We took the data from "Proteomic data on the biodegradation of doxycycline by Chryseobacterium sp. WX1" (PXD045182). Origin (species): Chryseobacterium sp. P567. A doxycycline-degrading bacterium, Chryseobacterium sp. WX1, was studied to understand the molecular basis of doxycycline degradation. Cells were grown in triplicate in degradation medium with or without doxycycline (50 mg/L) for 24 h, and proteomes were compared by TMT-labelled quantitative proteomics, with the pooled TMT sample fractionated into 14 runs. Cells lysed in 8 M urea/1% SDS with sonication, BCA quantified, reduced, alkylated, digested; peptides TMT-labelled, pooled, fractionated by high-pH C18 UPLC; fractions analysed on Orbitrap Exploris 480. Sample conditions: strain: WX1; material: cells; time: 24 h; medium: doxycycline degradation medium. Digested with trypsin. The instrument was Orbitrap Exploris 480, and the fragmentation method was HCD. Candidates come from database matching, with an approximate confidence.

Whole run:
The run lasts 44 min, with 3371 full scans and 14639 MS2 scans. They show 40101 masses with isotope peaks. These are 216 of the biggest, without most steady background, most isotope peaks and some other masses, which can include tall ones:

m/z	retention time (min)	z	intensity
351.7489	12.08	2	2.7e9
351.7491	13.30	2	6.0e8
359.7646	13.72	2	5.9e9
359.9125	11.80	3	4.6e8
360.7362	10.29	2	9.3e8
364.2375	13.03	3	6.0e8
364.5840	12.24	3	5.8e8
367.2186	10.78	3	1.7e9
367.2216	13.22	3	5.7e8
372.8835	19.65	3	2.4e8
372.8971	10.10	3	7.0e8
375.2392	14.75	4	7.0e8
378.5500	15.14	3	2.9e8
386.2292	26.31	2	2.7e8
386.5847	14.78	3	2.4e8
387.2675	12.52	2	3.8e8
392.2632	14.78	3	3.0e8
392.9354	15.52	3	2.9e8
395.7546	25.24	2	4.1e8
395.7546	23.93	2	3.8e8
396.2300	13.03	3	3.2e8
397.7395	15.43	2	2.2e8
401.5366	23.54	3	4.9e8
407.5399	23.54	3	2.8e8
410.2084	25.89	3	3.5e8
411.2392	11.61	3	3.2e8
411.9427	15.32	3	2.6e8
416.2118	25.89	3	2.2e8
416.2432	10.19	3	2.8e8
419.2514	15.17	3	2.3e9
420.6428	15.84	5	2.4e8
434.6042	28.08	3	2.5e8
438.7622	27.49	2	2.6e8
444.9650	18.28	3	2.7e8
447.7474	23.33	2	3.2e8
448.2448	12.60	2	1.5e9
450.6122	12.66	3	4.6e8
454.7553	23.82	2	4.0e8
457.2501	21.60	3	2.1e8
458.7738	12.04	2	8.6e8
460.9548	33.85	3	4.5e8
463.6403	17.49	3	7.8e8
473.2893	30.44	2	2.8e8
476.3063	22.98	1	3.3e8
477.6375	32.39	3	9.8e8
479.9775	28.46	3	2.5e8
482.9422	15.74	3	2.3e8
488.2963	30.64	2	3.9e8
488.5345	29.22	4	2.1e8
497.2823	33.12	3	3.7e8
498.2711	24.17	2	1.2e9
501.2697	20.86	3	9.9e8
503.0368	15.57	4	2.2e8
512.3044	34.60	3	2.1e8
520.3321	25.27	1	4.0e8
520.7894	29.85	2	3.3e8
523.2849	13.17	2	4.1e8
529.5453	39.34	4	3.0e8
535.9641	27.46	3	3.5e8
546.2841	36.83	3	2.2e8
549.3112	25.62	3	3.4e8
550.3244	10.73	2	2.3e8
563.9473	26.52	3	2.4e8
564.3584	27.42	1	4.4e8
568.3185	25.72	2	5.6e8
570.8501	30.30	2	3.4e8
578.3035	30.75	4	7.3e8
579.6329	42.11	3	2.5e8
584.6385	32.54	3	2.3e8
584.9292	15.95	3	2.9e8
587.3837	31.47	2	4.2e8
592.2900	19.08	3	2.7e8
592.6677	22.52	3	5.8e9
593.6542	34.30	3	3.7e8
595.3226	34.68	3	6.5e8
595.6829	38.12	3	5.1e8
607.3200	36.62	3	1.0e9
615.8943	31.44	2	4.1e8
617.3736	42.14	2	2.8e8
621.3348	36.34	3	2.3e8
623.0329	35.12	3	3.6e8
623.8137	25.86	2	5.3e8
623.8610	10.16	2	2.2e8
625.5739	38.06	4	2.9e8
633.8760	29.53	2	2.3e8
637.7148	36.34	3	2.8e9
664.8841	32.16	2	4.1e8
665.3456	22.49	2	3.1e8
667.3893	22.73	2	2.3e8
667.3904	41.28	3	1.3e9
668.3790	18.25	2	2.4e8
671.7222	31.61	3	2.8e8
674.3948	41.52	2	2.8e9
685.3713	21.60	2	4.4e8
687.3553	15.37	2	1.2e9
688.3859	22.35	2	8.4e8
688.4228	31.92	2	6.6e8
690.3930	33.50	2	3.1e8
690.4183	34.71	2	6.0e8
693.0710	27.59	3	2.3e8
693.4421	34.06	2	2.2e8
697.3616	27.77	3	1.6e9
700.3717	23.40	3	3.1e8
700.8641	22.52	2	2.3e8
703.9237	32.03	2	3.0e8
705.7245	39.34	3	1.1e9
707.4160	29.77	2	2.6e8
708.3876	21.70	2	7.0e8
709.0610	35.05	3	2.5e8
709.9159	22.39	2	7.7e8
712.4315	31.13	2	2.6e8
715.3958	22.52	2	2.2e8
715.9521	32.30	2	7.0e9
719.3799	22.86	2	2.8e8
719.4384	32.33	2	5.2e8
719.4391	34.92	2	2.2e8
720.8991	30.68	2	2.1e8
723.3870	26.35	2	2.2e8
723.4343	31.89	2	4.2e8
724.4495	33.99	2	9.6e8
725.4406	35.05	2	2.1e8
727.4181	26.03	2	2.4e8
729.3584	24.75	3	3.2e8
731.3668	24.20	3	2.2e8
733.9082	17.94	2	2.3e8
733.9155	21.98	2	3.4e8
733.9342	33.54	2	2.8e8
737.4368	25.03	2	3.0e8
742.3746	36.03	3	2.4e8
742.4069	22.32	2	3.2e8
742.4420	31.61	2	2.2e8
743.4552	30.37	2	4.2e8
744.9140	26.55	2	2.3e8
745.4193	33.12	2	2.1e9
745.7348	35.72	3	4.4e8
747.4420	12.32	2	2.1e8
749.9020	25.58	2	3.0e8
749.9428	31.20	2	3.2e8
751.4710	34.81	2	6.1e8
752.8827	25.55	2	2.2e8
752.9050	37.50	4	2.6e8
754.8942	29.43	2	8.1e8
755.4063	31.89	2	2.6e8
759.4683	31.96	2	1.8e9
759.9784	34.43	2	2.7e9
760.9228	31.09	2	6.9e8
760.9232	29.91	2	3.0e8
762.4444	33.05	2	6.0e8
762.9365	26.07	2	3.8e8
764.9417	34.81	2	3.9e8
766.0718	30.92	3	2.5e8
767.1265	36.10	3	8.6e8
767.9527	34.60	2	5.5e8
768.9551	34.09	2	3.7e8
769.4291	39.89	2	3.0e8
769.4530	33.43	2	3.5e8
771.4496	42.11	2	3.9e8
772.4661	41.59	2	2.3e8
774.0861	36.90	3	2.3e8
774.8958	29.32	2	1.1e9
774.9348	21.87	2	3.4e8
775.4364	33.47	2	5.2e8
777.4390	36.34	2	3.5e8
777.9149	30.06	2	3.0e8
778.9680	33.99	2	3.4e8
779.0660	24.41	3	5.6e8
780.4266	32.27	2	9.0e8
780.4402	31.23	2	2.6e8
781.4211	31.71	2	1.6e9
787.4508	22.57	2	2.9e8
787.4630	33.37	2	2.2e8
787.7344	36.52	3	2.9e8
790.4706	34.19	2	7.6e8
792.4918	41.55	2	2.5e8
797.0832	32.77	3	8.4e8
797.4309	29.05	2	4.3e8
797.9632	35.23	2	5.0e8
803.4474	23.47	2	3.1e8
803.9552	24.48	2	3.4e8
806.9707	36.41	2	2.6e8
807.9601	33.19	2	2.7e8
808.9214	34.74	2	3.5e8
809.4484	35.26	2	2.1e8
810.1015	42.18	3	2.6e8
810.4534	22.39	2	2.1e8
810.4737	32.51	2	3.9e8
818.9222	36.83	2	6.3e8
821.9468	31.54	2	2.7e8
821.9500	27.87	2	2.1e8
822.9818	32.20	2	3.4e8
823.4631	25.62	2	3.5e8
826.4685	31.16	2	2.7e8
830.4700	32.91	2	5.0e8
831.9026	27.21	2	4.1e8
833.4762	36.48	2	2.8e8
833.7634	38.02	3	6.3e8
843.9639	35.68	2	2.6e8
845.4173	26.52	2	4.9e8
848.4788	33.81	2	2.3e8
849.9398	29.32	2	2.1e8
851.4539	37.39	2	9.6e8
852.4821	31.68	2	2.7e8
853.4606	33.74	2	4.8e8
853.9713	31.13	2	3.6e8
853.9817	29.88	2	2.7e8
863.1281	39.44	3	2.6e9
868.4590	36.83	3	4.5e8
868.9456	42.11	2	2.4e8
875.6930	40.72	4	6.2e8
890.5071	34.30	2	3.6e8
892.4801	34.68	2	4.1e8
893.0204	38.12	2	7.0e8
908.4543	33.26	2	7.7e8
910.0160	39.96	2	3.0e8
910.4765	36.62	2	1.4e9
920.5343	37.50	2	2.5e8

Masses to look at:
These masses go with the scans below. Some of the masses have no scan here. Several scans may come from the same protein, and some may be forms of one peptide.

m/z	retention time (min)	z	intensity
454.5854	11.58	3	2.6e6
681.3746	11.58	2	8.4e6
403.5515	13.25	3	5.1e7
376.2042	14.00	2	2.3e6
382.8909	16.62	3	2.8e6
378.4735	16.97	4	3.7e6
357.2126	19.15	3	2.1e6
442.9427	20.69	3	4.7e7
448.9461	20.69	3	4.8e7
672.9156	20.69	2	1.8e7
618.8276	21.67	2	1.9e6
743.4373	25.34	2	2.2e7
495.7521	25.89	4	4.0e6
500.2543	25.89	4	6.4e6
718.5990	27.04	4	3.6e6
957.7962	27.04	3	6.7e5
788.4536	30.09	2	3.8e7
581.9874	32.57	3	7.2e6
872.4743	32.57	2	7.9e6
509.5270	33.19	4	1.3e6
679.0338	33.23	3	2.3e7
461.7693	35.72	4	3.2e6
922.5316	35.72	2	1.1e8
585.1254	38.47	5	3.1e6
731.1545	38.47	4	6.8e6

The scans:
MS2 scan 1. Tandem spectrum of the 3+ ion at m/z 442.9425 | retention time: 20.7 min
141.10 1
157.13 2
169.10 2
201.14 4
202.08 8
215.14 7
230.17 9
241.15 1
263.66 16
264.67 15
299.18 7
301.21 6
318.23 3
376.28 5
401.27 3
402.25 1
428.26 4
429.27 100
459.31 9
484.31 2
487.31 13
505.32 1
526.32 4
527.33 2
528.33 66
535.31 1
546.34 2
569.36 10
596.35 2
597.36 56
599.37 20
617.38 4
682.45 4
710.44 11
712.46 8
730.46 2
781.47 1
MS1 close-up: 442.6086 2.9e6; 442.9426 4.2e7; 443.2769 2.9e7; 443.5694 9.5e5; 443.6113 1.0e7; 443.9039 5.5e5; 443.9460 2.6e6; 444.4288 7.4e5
Assignments:
  376.28 y1
  459.31 y2
  546.34 y3
  617.38 y4
  730.46 y5
  301.21 b1
  429.27 b2
  526.32 b3
  597.36 b4
  710.44 b5
  781.47 b6
  528.33 y3-H2O
  264.67 y3-H2O 2+
  599.37 y4-H2O
  712.46 y5-H2O
  401.27 a2
  569.36 a4
  682.45 a5
  141.10 int PA-CO
  169.10 int PA
  230.17 whole tag
Sequence: [TMT6plex]-AQPALAST[Dehydrated]K[TMT6plex]
Confidence in the match: more likely than not
Not ruled out: [TMT6plex]-AQPALAS[Dehydrated]TK[TMT6plex] (less likely)
From: META domain-containing protein (EU348_10335, A0A411DMH5, Chryseobacterium indologenes)

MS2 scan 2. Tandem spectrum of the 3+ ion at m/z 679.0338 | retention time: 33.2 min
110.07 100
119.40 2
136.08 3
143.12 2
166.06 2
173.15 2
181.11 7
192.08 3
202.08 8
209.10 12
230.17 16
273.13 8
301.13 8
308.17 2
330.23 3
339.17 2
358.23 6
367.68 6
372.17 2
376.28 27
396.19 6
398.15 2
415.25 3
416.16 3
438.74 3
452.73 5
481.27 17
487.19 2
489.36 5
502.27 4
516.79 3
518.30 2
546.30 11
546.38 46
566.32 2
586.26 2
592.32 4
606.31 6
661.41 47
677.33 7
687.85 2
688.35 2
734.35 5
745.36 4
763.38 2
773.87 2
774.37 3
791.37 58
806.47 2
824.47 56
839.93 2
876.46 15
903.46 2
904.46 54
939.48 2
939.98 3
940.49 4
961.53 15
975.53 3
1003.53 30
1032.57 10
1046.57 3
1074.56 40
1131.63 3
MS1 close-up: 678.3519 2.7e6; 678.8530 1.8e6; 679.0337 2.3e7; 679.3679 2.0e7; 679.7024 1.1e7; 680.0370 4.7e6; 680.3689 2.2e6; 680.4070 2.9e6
Assignments:
  376.28 y1
  489.36 y2
  546.38 y3
  661.41 y4
  824.47 y5
  961.53 y6
  481.27 y6 2+
  1032.57 y7
  516.79 y7 2+
  1131.63 y8
  566.32 y8 2+
  358.23 b1
  415.25 b2
  546.30 b3
  677.33 b4
  734.35 b5
  791.37 b6
  904.46 b7
  1003.53 b8
  1074.56 b9
  606.31 b10 2+
  687.85 b11 2+
  745.36 b12 2+
  773.87 b13 2+
  330.23 a1
  518.30 a3
  763.38 a6
  876.46 a7
  975.53 a8
  1046.57 a9
  181.11 int AH-CO
  209.10 int AH
  273.13 int HY-CO
  301.13 int HY
  308.17 int VAH
  372.17 int AHY
  416.16 int HYD
  487.19 int AHYD
  110.07 imm H
  136.08 imm Y
  230.17 whole tag
  688.35 b11 2+ isotope
  774.37 b13 2+ isotope
Sequence: [TMT6plex]-QGMMGGIVAHYDGIK[TMT6plex]
Confidence in the match: almost certain
Not ruled out: nothing close
From: Alpha/beta hydrolase (QX233_04280, A0AAJ1R0Y1, Chryseobacterium gambrini)

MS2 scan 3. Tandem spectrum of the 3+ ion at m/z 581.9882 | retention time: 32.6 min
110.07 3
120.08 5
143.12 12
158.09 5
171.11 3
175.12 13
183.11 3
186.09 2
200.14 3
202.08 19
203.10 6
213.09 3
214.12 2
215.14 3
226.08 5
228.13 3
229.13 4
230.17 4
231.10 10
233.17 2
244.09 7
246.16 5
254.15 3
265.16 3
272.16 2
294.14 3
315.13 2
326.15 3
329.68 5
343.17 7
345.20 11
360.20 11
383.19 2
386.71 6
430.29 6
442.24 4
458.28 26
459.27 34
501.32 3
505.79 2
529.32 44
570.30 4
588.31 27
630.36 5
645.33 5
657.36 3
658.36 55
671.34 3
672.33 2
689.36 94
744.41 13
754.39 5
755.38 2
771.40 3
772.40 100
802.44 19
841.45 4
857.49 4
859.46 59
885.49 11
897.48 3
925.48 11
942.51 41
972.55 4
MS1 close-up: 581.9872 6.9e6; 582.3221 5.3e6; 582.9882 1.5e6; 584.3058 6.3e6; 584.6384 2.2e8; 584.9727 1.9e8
Assignments:
  175.12 y1
  246.16 y2
  360.20 y3
  459.27 y4
  588.31 y5
  689.36 y6
  802.44 y7
  859.46 y8
  972.55 y9
  345.20 b1
  458.28 b2
  529.32 b3
  658.36 b4
  772.40 b5
  885.49 b6
  942.51 b7
  158.09 y1-NH3
  229.13 y2-NH3
  343.17 y3-NH3
  442.24 y4-NH3
  570.30 y5-H2O
  671.34 y6-H2O
  672.33 y6-NH3
  841.45 y8-H2O
  754.39 b5-H2O
  755.38 b5-NH3
  925.48 b7-NH3
  430.29 a2
  501.32 a3
  630.36 a4
  744.41 a5
  857.49 a6
  143.12 int LG-CO
  171.11 int LG
  186.09 int NA
  200.14 int NL-CO
  203.10 int TE-CO
  213.09 int TE-H2O
  214.12 int VN
  215.14 int IT
  226.08 int EN-H2O
  228.13 int NL
  231.10 int TE
  244.09 int EN
  254.15 int GIT-H2O
  272.16 int GIT
  315.13 int AEN
  230.17 whole tag
Sequence: [TMT6plex]-DIAENLGITEVNAR
Confidence in the match: almost certain
Not ruled out: nothing close
From: Sigma-70 family RNA polymerase sigma factor (EU348_05240, A0A411DJT1, Chryseobacterium indologenes)

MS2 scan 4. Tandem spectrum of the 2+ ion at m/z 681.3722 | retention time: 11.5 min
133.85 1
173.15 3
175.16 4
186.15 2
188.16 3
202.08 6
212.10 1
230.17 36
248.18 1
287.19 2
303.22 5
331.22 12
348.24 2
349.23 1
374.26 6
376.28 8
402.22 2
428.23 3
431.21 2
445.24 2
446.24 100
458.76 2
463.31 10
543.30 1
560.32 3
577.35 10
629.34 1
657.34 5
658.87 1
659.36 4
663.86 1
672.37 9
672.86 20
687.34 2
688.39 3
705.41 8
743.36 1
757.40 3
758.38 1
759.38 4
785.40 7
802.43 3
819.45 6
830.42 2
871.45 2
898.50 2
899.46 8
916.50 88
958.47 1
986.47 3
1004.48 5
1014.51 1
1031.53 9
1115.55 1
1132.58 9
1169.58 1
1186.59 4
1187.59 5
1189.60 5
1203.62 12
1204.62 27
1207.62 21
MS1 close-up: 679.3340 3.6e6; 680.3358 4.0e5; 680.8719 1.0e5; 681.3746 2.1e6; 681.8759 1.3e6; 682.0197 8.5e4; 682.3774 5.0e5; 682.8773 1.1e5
Assignments:
  376.28 y1
  463.31 y2
  577.35 y3
  705.41 y4
  819.45 y5
  916.50 y6
  458.76 y6 2+
  1031.53 y7
  331.22 b1
  446.24 b2
  543.30 b3
  657.34 b4
  785.40 b5
  986.47 b7
  560.32 y3-NH3
  688.39 y4-NH3
  802.43 y5-NH3
  898.50 y6-H2O
  1014.51 y7-NH3
  428.23 b2-H2O
  303.22 a1
  629.34 a4
  757.40 a5
  958.47 a7
  672.37 p-H2O 2+
  672.86 p-NH3 2+
  212.10 int PN
  230.17 whole tag
Sequence: [TMT6plex]-TDPNQNSK[TMT6plex]
Confidence in the match: almost certain
Not ruled out: nothing close
From: Type VI secretion system contractile sheath small subunit (EU348_16565, A0A411DQP1, Chryseobacterium indologenes)

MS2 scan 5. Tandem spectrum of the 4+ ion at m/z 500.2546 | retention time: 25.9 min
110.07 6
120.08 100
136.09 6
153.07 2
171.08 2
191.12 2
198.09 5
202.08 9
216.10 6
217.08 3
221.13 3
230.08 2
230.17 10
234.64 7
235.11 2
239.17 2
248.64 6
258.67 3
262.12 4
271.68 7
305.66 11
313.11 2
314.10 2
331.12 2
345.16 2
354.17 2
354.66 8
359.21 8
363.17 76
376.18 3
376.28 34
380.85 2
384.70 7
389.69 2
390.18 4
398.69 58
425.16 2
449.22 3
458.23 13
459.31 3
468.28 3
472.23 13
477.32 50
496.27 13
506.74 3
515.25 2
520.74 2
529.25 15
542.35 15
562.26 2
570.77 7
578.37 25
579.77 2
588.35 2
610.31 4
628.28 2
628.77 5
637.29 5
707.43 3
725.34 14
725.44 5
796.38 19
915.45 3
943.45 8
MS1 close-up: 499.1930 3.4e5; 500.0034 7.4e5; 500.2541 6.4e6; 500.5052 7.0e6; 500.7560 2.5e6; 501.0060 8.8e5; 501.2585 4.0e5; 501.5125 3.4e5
Assignments:
  376.28 y1
  477.32 y2
  239.17 y2 2+
  578.37 y3
  725.44 y4
  359.21 b1
  496.27 b2
  248.64 b2 2+
  610.31 b3
  305.66 b3 2+
  725.34 b4
  363.17 b4 2+
  796.38 b5
  398.69 b5 2+
  943.45 b6
  472.23 b6 2+
  529.25 b7 2+
  579.77 b8 2+
  637.29 b9 2+
  459.31 y2-H2O
  707.43 y4-H2O
  354.17 b4-H2O 2+
  354.66 b4-NH3 2+
  389.69 b5-H2O 2+
  390.18 b5-NH3 2+
  520.74 b7-NH3 2+
  570.77 b8-H2O 2+
  628.28 b9-H2O 2+
  628.77 b9-NH3 2+
  468.28 a2
  915.45 a6
  198.09 int NT-H2O
  216.10 int NT
  217.08 int TD
  230.08 int ND
  262.12 int FN
  313.11 int NTD-H2O
  331.12 int NTD
  110.07 imm H
  120.08 imm F
  230.17 whole tag
Sequence: [TMT6plex]-EHNDAFNTDFTTK[TMT6plex]
Confidence in the match: almost certain
Not ruled out: nothing close
From: Chorismate synthase (aroC, A0A411DKH2, Chryseobacterium indologenes)

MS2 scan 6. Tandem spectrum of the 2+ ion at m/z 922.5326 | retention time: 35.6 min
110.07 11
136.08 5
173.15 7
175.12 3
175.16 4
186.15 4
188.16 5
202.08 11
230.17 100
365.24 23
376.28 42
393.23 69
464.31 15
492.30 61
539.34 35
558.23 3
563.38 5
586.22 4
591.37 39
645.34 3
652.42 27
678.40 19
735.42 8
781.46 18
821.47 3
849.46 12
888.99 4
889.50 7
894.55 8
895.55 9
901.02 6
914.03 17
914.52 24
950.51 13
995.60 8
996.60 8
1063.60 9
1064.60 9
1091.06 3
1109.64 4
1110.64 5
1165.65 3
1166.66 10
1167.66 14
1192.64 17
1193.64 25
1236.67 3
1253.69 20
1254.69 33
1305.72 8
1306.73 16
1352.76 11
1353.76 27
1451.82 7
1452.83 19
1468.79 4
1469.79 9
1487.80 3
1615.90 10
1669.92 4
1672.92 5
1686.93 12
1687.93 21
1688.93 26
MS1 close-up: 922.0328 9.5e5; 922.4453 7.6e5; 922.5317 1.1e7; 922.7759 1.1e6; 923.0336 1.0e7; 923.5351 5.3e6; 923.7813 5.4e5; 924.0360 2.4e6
Assignments:
  376.28 y1
  539.34 y2
  652.42 y3
  781.46 y4
  894.55 y5
  995.60 y6
  1109.64 y7
  1166.66 y8
  1253.69 y9
  1352.76 y10
  1451.82 y11
  393.23 b1
  492.30 b2
  591.37 b3
  678.40 b4
  735.42 b5
  849.46 b6
  950.51 b7
  1063.60 b8
  1192.64 b9
  1305.72 b10
  1468.79 b11
  1236.67 y9-NH3
  365.24 a1
  464.31 a2
  563.38 a3
  821.47 a6
  136.08 imm Y
  230.17 whole tag
  895.55 y5 isotope
  996.60 y6 isotope
  1064.60 b8 isotope
  1110.64 y7 isotope
  1167.66 y8 isotope
  1193.64 b9 isotope
Sequence: [TMT6plex]-YVVSGNTLELYK[TMT6plex]
Confidence in the match: almost certain
Not ruled out: nothing close
From: META domain-containing protein (EU348_10335, A0A411DMH5, Chryseobacterium indologenes)

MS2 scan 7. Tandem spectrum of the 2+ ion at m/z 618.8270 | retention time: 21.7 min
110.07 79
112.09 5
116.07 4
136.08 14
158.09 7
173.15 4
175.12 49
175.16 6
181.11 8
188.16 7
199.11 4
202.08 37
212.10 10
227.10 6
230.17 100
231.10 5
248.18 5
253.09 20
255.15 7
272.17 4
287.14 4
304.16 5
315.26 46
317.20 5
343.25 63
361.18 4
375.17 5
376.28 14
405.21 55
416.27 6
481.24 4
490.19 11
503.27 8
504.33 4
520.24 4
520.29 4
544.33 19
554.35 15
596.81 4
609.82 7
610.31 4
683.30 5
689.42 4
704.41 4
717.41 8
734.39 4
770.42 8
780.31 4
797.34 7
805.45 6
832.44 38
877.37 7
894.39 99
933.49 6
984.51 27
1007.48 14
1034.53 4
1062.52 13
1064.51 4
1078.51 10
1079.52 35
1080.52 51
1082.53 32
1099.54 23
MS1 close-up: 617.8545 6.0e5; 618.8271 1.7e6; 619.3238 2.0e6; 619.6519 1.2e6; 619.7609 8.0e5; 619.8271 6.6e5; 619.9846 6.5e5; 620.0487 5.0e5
Assignments:
  175.12 y1
  304.16 y2
  405.21 y3
  520.24 y4
  683.30 y5
  797.34 y6
  894.39 y7
  343.25 b1
  554.35 b3
  717.41 b4
  832.44 b5
  933.49 b6
  158.09 y1-NH3
  287.14 y2-NH3
  780.31 y6-NH3
  877.37 y7-NH3
  315.26 a1
  689.42 a4
  609.82 p-H2O 2+
  610.31 p-NH3 2+
  212.10 int PN
  231.10 int TE
  375.17 int PNY
  490.19 int PNYD
  112.09 imm R-NH3
  136.08 imm Y
  230.17 whole tag
Sequence: [TMT6plex]-LPNYDTER
Confidence in the match: almost certain
Not ruled out: nothing close
From: Uncharacterized protein (EG352_18925, A0A1Z3W825, Chryseobacterium indologenes)

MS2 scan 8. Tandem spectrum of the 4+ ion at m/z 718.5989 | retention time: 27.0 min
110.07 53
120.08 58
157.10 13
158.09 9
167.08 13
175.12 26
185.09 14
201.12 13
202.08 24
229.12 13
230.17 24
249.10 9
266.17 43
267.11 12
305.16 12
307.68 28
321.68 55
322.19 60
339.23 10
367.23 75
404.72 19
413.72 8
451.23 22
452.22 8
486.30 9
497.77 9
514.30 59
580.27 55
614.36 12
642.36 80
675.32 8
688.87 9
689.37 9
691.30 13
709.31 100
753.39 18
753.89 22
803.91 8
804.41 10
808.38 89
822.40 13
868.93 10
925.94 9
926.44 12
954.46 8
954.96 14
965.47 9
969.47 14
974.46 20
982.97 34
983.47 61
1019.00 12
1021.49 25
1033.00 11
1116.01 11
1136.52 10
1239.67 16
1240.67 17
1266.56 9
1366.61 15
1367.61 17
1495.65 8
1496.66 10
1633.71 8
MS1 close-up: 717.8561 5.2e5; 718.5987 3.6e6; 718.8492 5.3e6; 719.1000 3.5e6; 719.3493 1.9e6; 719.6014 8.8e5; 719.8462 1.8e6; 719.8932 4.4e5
Assignments:
  175.12 y1
  322.19 y2
  451.23 y3
  580.27 y4
  709.31 y5
  808.38 y6
  1021.49 y9
  1136.52 y10
  1366.61 y12
  1495.65 y13
  367.23 b1
  514.30 b2
  642.36 b3
  321.68 b3 2+
  413.72 b5 2+
  1239.67 b9
  688.87 b10 2+
  753.39 b11 2+
  803.91 b12 2+
  925.94 b14 2+
  954.46 b15 2+
  982.97 b16 2+
  158.09 y1-NH3
  305.16 y2-NH3
  691.30 y5-H2O
  404.72 b5-H2O 2+
  497.77 b7-H2O 2+
  974.46 b16-NH3 2+
  339.23 a1
  486.30 a2
  614.36 a3
  157.10 int GV
  167.08 int PS-H2O
  185.09 int PS
  201.12 int VE-CO
  229.12 int VE
  249.10 int HE-H2O
  267.11 int HE
  452.22 int SVQH
  110.07 imm H
  120.08 imm F
  230.17 whole tag
  689.37 b10 2+ isotope
  753.89 b11 2+ isotope
  804.41 b12 2+ isotope
  926.44 b14 2+ isotope
  954.96 b15 2+ isotope
  983.47 b16 2+ isotope
  1240.67 b9 isotope
  1367.61 y12 isotope
  1496.66 y13 isotope
Sequence: [TMT6plex]-HFQPSVSVQHETEDGGVVEEEFR
Confidence in the match: almost certain
Not ruled out: nothing close
From: Type VI secretion system contractile sheath small subunit (EU348_16565, A0A411DQP1, Chryseobacterium indologenes)

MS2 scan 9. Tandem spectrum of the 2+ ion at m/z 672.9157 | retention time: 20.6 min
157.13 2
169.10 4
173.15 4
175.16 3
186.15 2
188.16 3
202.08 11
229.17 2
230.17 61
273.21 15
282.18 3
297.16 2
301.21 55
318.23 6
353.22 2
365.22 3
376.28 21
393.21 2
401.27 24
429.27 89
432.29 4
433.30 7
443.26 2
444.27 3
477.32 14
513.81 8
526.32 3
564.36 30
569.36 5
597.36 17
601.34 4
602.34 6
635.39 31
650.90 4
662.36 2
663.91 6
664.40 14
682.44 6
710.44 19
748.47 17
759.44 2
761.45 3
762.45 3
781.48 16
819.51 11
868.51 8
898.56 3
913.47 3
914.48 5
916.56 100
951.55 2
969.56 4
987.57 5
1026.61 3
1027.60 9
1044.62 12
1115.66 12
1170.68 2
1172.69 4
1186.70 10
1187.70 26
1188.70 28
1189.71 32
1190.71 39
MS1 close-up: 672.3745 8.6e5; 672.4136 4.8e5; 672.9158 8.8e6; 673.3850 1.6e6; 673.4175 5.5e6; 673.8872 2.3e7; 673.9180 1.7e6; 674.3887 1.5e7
Assignments:
  376.28 y1
  477.32 y2
  564.36 y3
  635.39 y4
  748.47 y5
  819.51 y6
  916.56 y7
  1044.62 y8
  301.21 b1
  429.27 b2
  526.32 b3
  597.36 b4
  710.44 b5
  781.48 b6
  868.51 b7
  969.56 b8
  898.56 y7-H2O
  1026.61 y8-H2O
  1027.60 y8-NH3
  513.81 y8-H2O 2+
  951.55 b8-H2O
  273.21 a1
  401.27 a2
  569.36 a4
  682.44 a5
  663.91 p-H2O 2+
  664.40 p-NH3 2+
  169.10 int PA
  282.18 int PAL
  297.16 int QPA
  353.22 int PALA
  230.17 whole tag
Sequence: [TMT6plex]-AQPALASTK[TMT6plex]
Confidence in the match: almost certain
Not ruled out: nothing close
From: META domain-containing protein (EU348_10335, A0A411DMH5, Chryseobacterium indologenes)

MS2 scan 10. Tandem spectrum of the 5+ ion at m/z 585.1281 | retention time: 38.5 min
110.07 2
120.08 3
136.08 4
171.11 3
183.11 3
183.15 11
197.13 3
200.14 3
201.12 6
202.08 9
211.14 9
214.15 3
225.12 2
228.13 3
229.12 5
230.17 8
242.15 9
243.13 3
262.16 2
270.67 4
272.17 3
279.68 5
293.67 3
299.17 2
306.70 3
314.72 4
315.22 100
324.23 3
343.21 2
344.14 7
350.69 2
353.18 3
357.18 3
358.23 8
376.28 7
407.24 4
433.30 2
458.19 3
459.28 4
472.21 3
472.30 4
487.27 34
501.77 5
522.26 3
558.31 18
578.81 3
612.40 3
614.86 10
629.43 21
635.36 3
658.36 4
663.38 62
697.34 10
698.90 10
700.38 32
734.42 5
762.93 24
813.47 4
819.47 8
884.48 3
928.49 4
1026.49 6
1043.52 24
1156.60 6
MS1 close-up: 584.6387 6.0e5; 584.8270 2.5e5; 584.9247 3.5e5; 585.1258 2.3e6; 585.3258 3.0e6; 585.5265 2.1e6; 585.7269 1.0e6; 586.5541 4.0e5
Assignments:
  376.28 y1
  629.43 y3
  315.22 y3 2+
  501.77 y6 2+
  558.31 y7 2+
  614.86 y8 2+
  663.38 y9 2+
  698.90 y10 2+
  734.42 y11 2+
  762.93 y12 2+
  819.47 y13 2+
  358.23 b1
  487.27 b2
  700.38 b4
  813.47 b5
  928.49 b6
  1043.52 b7
  1156.60 b8
  612.40 y3-NH3
  306.70 y3-NH3 2+
  1026.49 b7-NH3
  459.28 a2
  171.11 int LG
  183.15 int PI-CO
  200.14 int NL-CO
  201.12 int EV-CO
  211.14 int PI
  214.15 int IQ-CO
  225.12 int IE-H2O
  228.13 int NL
  229.12 int EV
  242.15 int IQ
  243.13 int IE
  299.17 int QLG
  324.23 int PII
  344.14 int LDD
  357.18 int DIQ
  458.19 int NLDD
  472.21 int DDIQ
  697.34 int PIIEED
  230.17 whole tag
Sequence: [TMT6plex]-QEVNLDDIQLGAAPIIEEDPRK[TMT6plex]
Confidence in the match: almost certain
Not ruled out: nothing close
From: Cold shock domain-containing protein (EU348_16455, A0A411DQM3, Chryseobacterium indologenes)

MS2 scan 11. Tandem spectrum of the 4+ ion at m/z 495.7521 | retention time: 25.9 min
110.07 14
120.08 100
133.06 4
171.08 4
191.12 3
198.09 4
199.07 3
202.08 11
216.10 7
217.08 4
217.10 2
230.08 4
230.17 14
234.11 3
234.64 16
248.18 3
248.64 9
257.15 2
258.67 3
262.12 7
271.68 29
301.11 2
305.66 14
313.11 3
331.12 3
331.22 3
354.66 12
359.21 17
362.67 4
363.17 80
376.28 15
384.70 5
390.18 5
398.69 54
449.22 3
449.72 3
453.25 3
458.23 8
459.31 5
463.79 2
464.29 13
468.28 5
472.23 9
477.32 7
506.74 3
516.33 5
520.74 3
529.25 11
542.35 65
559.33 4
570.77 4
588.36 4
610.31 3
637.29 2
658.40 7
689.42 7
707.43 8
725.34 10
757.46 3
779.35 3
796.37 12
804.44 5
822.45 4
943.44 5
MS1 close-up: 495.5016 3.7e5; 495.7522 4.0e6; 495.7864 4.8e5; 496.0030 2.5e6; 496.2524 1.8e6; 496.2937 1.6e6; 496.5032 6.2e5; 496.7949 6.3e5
Relative to scan 5, this peptide measures about 18.01 Da lighter. The peaks in common include that scan's b5, b5 2+, b6, b6 2+, b7 2+, b9 2+, y1 and y2. Shifted by that mass: that scan's y4 to 707.43.
Assignments:
  376.28 y1
  477.32 y2
  707.43 y4
  822.45 y5
  359.21 b1
  248.64 b2 2+
  610.31 b3
  305.66 b3 2+
  725.34 b4
  363.17 b4 2+
  796.37 b5
  398.69 b5 2+
  943.44 b6
  472.23 b6 2+
  529.25 b7 2+
  637.29 b9 2+
  459.31 y2-H2O
  542.35 y3-H2O
  271.68 y3-H2O 2+
  689.42 y4-H2O
  804.44 y5-H2O
  453.25 y6-H2O 2+
  354.66 b4-NH3 2+
  779.35 b5-NH3
  390.18 b5-NH3 2+
  520.74 b7-NH3 2+
  570.77 b8-H2O 2+
  331.22 a1
  468.28 a2
  198.09 int NT-H2O
  199.07 int TD-H2O
  216.10 int NT
  217.08 int TD
  230.08 int ND
  262.12 int FN
  301.11 int NDA
  313.11 int NTD-H2O
  331.12 int NTD
  110.07 imm H
  120.08 imm F
  230.17 whole tag
Sequence: [TMT6plex]-EHNDAFNTDFT[Dehydrated]TK[TMT6plex]
Confidence in the match: more likely than not
Not ruled out: [TMT6plex]-EHNDAFNTDFTT[Dehydrated]K[TMT6plex] (less likely)
From: Chorismate synthase (aroC, A0A411DKH2, Chryseobacterium indologenes)

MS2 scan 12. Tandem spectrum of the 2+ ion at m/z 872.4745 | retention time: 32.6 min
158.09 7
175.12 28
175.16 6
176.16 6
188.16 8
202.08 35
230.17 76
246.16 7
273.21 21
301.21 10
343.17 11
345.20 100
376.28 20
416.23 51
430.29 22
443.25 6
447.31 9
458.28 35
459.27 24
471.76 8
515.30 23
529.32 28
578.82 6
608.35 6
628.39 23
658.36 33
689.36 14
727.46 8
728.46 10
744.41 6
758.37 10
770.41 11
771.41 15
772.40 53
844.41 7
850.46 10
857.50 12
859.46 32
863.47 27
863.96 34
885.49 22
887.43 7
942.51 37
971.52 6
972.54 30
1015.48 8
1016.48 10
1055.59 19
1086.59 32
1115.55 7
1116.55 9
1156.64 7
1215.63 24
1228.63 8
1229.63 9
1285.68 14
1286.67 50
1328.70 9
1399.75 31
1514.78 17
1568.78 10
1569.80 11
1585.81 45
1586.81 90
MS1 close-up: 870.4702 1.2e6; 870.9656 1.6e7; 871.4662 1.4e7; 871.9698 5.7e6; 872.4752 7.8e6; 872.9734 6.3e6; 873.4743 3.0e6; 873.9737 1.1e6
Same neutral mass as scan 3, at another charge and at about the same time. The peaks in common include that scan's b5, b6, b7, y1, y2, y4, y6 and y8.
Assignments:
  175.12 y1
  246.16 y2
  459.27 y4
  689.36 y6
  859.46 y8
  1086.59 y10
  1215.63 y11
  1286.67 y12
  1399.75 y13
  345.20 b1
  458.28 b2
  529.32 b3
  658.36 b4
  772.40 b5
  885.49 b6
  942.51 b7
  1055.59 b8
  1156.64 b9
  1285.68 b10
  158.09 y1-NH3
  343.17 y3-NH3
  430.29 a2
  744.41 a5
  863.47 p-H2O 2+
  863.96 p-NH3 2+
  443.25 int ITEV
  230.17 whole tag
Sequence: [TMT6plex]-DIAENLGITEVNAR
Confidence in the match: almost certain
Not ruled out: nothing close
From: Sigma-70 family RNA polymerase sigma factor (EU348_05240, A0A411DJT1, Chryseobacterium indologenes)
Another precursor seems to contribute: [TMT6plex]-ADVLVEDYC[Carbamidomethyl]AK[TMT6plex] (2+), giving y1 376.28, b2 416.23, y2 447.31, b3 515.30, b4 628.39, b5 727.46, y4 770.41, b7 971.52

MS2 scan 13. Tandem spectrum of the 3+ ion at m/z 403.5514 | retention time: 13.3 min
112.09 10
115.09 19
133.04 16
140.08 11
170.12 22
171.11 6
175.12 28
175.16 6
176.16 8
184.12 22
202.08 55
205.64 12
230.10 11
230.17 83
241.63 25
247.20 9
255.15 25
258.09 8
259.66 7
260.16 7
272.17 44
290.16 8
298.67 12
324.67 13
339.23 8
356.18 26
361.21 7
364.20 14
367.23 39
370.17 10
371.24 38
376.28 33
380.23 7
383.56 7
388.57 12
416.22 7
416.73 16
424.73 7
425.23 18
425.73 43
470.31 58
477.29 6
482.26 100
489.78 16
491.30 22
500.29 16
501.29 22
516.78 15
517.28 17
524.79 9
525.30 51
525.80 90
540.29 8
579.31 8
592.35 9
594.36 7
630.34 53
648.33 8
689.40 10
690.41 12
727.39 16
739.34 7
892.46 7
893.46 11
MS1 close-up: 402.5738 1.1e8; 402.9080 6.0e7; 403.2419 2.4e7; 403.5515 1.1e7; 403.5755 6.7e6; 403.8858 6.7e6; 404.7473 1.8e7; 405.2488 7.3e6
Assignments:
  175.12 y1
  272.17 y2
  371.24 y3
  470.31 y4
  630.34 y5
  727.39 y6
  364.20 y6 2+
  367.23 b1
  184.12 b1 2+
  482.26 b2
  241.63 b2 2+
  579.31 b3
  290.16 b3 2+
  739.34 b4
  370.17 b4 2+
  255.15 y2-NH3
  339.23 a1
  112.09 imm R-NH3
  133.04 imm C(cam)
  230.17 whole tag
Sequence: [TMT6plex]-HDPC[Carbamidomethyl]VVPR
Confidence in the match: almost certain
Not ruled out: nothing close
From: Chorismate synthase (aroC, A0A411DKH2, Chryseobacterium indologenes)

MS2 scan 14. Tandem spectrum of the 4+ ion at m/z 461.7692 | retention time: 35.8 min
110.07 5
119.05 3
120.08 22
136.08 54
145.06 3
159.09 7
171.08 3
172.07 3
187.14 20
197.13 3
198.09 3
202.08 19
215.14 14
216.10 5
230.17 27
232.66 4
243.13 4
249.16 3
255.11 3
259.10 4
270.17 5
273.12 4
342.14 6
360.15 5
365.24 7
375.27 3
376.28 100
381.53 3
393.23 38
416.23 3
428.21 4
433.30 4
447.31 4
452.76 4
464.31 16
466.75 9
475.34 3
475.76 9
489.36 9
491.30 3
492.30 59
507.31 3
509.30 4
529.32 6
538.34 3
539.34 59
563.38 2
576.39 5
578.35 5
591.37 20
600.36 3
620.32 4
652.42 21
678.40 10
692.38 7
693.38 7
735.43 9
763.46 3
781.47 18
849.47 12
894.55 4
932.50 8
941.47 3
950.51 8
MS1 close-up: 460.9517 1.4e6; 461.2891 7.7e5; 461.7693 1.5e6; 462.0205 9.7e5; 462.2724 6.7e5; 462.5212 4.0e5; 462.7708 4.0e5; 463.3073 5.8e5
Same neutral mass as scan 6, at another charge and at about the same time. Shared peaks include scan 6's b5, b6, b7, y1, y2, y3, y4 and y5.
Assignments:
  376.28 y1
  539.34 y2
  270.17 y2 2+
  652.42 y3
  781.47 y4
  894.55 y5
  393.23 b1
  492.30 b2
  591.37 b3
  678.40 b4
  735.43 b5
  849.47 b6
  950.51 b7
  763.46 y4-H2O
  932.50 b7-H2O
  365.24 a1
  464.31 a2
  563.38 a3
  145.06 int SG
  172.07 int GN
  187.14 int TL-CO
  197.13 int TL-H2O
  198.09 int NT-H2O
  215.14 int TL
  216.10 int NT
  243.13 int LE
  255.11 int GNT-H2O
  259.10 int SGN
  273.12 int GNT
  360.15 int SGNT
  136.08 imm Y
  230.17 whole tag
Sequence: [TMT6plex]-YVVSGNTLELYK[TMT6plex]
Confidence in the match: almost certain
Not ruled out: nothing close
From: META domain-containing protein (EU348_10335, A0A411DMH5, Chryseobacterium indologenes)

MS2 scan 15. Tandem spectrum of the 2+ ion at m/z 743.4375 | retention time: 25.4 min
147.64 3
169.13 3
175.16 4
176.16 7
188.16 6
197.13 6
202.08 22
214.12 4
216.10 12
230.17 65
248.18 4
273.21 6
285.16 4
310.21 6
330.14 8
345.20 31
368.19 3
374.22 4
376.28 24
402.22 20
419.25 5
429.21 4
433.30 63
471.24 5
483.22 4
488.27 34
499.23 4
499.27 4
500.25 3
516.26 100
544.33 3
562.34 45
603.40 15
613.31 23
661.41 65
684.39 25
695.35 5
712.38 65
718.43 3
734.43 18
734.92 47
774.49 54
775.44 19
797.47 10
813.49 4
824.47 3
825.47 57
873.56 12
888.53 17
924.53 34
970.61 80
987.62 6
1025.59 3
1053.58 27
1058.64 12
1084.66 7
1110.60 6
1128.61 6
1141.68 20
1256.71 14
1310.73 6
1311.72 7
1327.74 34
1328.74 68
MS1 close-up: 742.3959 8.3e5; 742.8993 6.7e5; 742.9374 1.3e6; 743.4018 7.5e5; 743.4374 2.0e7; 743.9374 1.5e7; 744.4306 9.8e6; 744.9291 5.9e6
Assignments:
  376.28 y1
  433.30 y2
  562.34 y3
  661.41 y4
  774.49 y5
  873.56 y6
  970.61 y7
  1084.66 y8
  1141.68 y9
  345.20 b1
  402.22 b2
  516.26 b3
  613.31 b4
  712.38 b5
  825.47 b6
  924.53 b7
  1053.58 b8
  1110.60 b9
  544.33 y3-H2O
  499.23 b3-NH3
  695.35 b5-NH3
  374.22 a2
  488.27 a3
  684.39 a5
  797.47 a6
  1025.59 a8
  734.43 p-H2O 2+
  734.92 p-NH3 2+
  169.13 int PV-CO
  197.13 int PV
  310.21 int PVI
  368.19 int GNPV
  230.17 whole tag
Sequence: [TMT6plex]-DGNPVIVEGK[TMT6plex]
Confidence in the match: almost certain
Not ruled out: nothing close
From: Chorismate synthase (aroC, A0A411DKH2, Chryseobacterium indologenes)

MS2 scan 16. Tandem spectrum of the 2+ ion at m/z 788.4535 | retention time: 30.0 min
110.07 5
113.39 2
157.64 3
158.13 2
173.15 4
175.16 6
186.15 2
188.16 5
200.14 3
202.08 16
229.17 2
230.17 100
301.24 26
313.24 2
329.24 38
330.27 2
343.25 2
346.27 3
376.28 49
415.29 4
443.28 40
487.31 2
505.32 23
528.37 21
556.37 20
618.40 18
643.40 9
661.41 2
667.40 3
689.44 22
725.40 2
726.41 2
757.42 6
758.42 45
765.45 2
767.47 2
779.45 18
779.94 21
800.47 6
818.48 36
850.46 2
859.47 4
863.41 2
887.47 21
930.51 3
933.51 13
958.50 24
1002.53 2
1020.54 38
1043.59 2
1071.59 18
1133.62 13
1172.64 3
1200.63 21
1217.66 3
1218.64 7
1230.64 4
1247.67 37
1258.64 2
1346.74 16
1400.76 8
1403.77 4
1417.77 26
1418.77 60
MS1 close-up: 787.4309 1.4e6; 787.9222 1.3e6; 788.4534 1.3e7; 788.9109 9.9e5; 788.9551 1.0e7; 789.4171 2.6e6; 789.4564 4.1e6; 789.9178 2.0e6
Assignments:
  376.28 y1
  505.32 y2
  618.40 y3
  689.44 y4
  818.48 y5
  933.51 y6
  1020.54 y7
  1133.62 y8
  1247.67 y9
  329.24 b1
  443.28 b2
  556.37 b3
  643.40 b4
  758.42 b5
  887.47 b6
  958.50 b7
  1071.59 b8
  1200.63 b9
  487.31 y2-H2O
  800.47 y5-H2O
  1002.53 y7-H2O
  1230.64 y9-NH3
  301.24 a1
  415.29 a2
  528.37 a3
  859.47 a6
  930.51 a7
  1043.59 a8
  1172.64 a9
  779.45 p-H2O 2+
  779.94 p-NH3 2+
  230.17 whole tag
Sequence: [TMT6plex]-VNISDEALEK[TMT6plex]
Confidence in the match: almost certain
Not ruled out: nothing close
From: Dihydrofolate synthase/folylpolyglutamate synthase (EU348_18940, A0A411DRZ6, Chryseobacterium indologenes)

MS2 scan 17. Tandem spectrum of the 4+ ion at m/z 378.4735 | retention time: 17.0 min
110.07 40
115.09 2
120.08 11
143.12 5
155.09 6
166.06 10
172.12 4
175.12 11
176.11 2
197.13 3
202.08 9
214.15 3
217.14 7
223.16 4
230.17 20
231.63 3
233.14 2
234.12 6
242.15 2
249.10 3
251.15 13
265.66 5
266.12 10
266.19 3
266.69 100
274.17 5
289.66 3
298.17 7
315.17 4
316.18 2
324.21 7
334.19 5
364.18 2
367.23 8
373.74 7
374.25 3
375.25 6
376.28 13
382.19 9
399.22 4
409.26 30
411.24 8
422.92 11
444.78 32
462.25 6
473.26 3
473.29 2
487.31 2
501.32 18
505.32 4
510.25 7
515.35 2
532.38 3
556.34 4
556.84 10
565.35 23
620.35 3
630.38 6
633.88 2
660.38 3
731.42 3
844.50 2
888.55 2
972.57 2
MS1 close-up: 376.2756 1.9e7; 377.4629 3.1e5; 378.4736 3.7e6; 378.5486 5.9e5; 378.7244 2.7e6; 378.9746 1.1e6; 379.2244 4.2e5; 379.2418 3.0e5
Assignments:
  175.12 y1
  532.38 y2
  266.69 y2 2+
  324.21 y3 2+
  373.74 y4 2+
  409.26 y5 2+
  888.55 y6
  444.78 y6 2+
  501.32 y7 2+
  565.35 y8 2+
  633.88 y9 2+
  422.92 y9 3+
  382.19 b3
  510.25 b4
  515.35 y2-NH3
  630.38 y3-NH3
  556.34 y8-H2O 2+
  556.84 y8-NH3 2+
  364.18 b3-H2O
  217.14 a2
  214.15 int QL-CO
  223.16 int IH-CO
  242.15 int QL
  251.15 int IH
  266.12 int HQ
  473.29 int DK[TMT6plex]
  110.07 imm H
  230.17 whole tag
Sequence: MIHQLAAVDK[TMT6plex]R
Confidence in the match: almost certain
Not ruled out: nothing close
From: Acyl-ACP--UDP-N-acetylglucosamine O-acyltransferase (EG352_10240, A0A1Z3W3Q0, Chryseobacterium indologenes)

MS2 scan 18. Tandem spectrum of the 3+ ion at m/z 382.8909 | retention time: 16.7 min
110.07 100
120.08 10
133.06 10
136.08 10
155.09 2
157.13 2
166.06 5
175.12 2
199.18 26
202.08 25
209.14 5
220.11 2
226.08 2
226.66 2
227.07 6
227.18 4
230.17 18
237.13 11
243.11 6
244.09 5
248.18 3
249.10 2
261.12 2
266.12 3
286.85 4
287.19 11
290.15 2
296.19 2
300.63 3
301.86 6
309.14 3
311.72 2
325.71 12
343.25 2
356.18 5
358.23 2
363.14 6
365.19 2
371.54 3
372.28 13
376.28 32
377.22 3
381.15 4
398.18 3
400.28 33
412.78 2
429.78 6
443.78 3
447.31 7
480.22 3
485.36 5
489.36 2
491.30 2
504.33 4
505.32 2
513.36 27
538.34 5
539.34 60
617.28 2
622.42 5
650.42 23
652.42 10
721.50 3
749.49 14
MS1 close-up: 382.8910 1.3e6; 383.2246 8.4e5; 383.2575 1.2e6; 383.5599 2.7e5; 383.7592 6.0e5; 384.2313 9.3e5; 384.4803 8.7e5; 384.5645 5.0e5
Assignments:
  133.06 y1
  261.12 y2
  398.18 y3
  287.19 b1
  400.28 b2
  513.36 b3
  650.42 b4
  325.71 b4 2+
  749.49 b5
  443.78 b6 2+
  243.11 y2-H2O
  244.09 y2-NH3
  381.15 y3-NH3
  480.22 y4-NH3
  617.28 y5-NH3
  309.14 y5-NH3 2+
  372.28 a2
  485.36 a3
  622.42 a4
  721.50 a5
  377.22 p-NH3 3+
  199.18 int LL-CO
  209.14 int HV-CO
  227.18 int LL
  237.13 int HV
  266.12 int HQ
  365.19 int VHQ
  110.07 imm H
  230.17 whole tag
Sequence: [TMT6plex]-GLLHVHQN
Confidence in the match: almost certain
Not ruled out: nothing close
From: Dihydrofolate synthase/folylpolyglutamate synthase (EU348_18940, A0A411DRZ6, Chryseobacterium indologenes)

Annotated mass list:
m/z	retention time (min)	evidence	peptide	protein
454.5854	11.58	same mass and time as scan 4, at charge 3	[TMT6plex]-TDPNQNSK[TMT6plex]	Type VI secretion system contractile sheath small subunit (A0A411DQP1)
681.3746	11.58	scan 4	[TMT6plex]-TDPNQNSK[TMT6plex]	Type VI secretion system contractile sheath small subunit (A0A411DQP1)
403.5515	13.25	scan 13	[TMT6plex]-HDPC[Carbamidomethyl]VVPR	aroC
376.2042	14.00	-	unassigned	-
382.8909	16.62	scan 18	[TMT6plex]-GLLHVHQN	Dihydrofolate synthase/folylpolyglutamate synthase (A0A411DRZ6)
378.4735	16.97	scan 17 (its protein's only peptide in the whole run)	MIHQLAAVDK[TMT6plex]R	Acyl-ACP--UDP-N-acetylglucosamine O-acyltransferase (A0A1Z3W3Q0) (rests on one peptide)
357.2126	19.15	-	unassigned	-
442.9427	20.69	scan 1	[TMT6plex]-AQPALAST[Dehydrated]K[TMT6plex] (site uncertain)	META domain-containing protein (A0A411DMH5)
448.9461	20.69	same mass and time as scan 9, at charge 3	[TMT6plex]-AQPALASTK[TMT6plex]	META domain-containing protein (A0A411DMH5)
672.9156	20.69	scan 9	[TMT6plex]-AQPALASTK[TMT6plex]	META domain-containing protein (A0A411DMH5)
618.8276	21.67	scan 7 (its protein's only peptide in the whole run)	[TMT6plex]-LPNYDTER	Uncharacterized protein (A0A1Z3W825) (rests on one peptide)
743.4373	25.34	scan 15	[TMT6plex]-DGNPVIVEGK[TMT6plex]	aroC
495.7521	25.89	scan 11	[TMT6plex]-EHNDAFNTDFT[Dehydrated]TK[TMT6plex] (site uncertain)	aroC
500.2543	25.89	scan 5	[TMT6plex]-EHNDAFNTDFTTK[TMT6plex]	aroC
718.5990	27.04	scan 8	[TMT6plex]-HFQPSVSVQHETEDGGVVEEEFR	Type VI secretion system contractile sheath small subunit (A0A411DQP1)
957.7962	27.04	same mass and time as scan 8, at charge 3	[TMT6plex]-HFQPSVSVQHETEDGGVVEEEFR	Type VI secretion system contractile sheath small subunit (A0A411DQP1)
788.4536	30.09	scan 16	[TMT6plex]-VNISDEALEK[TMT6plex]	Dihydrofolate synthase/folylpolyglutamate synthase (A0A411DRZ6)
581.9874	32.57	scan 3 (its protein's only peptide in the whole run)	[TMT6plex]-DIAENLGITEVNAR	Sigma-70 family RNA polymerase sigma factor (A0A411DJT1) (rests on one peptide)
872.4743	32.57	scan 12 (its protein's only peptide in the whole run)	[TMT6plex]-DIAENLGITEVNAR	Sigma-70 family RNA polymerase sigma factor (A0A411DJT1) (rests on one peptide)
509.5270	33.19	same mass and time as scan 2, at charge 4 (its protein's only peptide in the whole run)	[TMT6plex]-QGMMGGIVAHYDGIK[TMT6plex]	Alpha/beta hydrolase (A0AAJ1R0Y1) (rests on one peptide)
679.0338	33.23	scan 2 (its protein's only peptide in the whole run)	[TMT6plex]-QGMMGGIVAHYDGIK[TMT6plex]	Alpha/beta hydrolase (A0AAJ1R0Y1) (rests on one peptide)
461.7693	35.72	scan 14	[TMT6plex]-YVVSGNTLELYK[TMT6plex]	META domain-containing protein (A0A411DMH5)
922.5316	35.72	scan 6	[TMT6plex]-YVVSGNTLELYK[TMT6plex]	META domain-containing protein (A0A411DMH5)
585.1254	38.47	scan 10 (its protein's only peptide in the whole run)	[TMT6plex]-QEVNLDDIQLGAAPIIEEDPRK[TMT6plex]	Cold shock domain-containing protein (A0A411DQM3) (rests on one peptide)
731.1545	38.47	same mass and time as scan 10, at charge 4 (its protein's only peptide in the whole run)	[TMT6plex]-QEVNLDDIQLGAAPIIEEDPRK[TMT6plex]	Cold shock domain-containing protein (A0A411DQM3) (rests on one peptide)

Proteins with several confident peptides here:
- Scans 1, 6, 9 and 14: 2 peptides of META domain-containing protein (EU348_10335, A0A411DMH5, Chryseobacterium indologenes). These scans cover residues 31-39 and 113-124 of its 136 residues.
- Scans 4 and 8: 2 peptides of Type VI secretion system contractile sheath small subunit (EU348_16565, A0A411DQP1, Chryseobacterium indologenes). These scans cover residues 25-32 and 96-118 of its 186 residues.
- Scans 5, 11, 13 and 15: 3 peptides of Chorismate synthase (aroC, A0A411DKH2, Chryseobacterium indologenes). These scans cover residues 258-270, 309-318 and 321-328 of its 356 residues.
- Scans 16 and 18: 2 peptides of Dihydrofolate synthase/folylpolyglutamate synthase (EU348_18940, A0A411DRZ6, Chryseobacterium indologenes). These scans cover residues 260-277 of its 414 residues.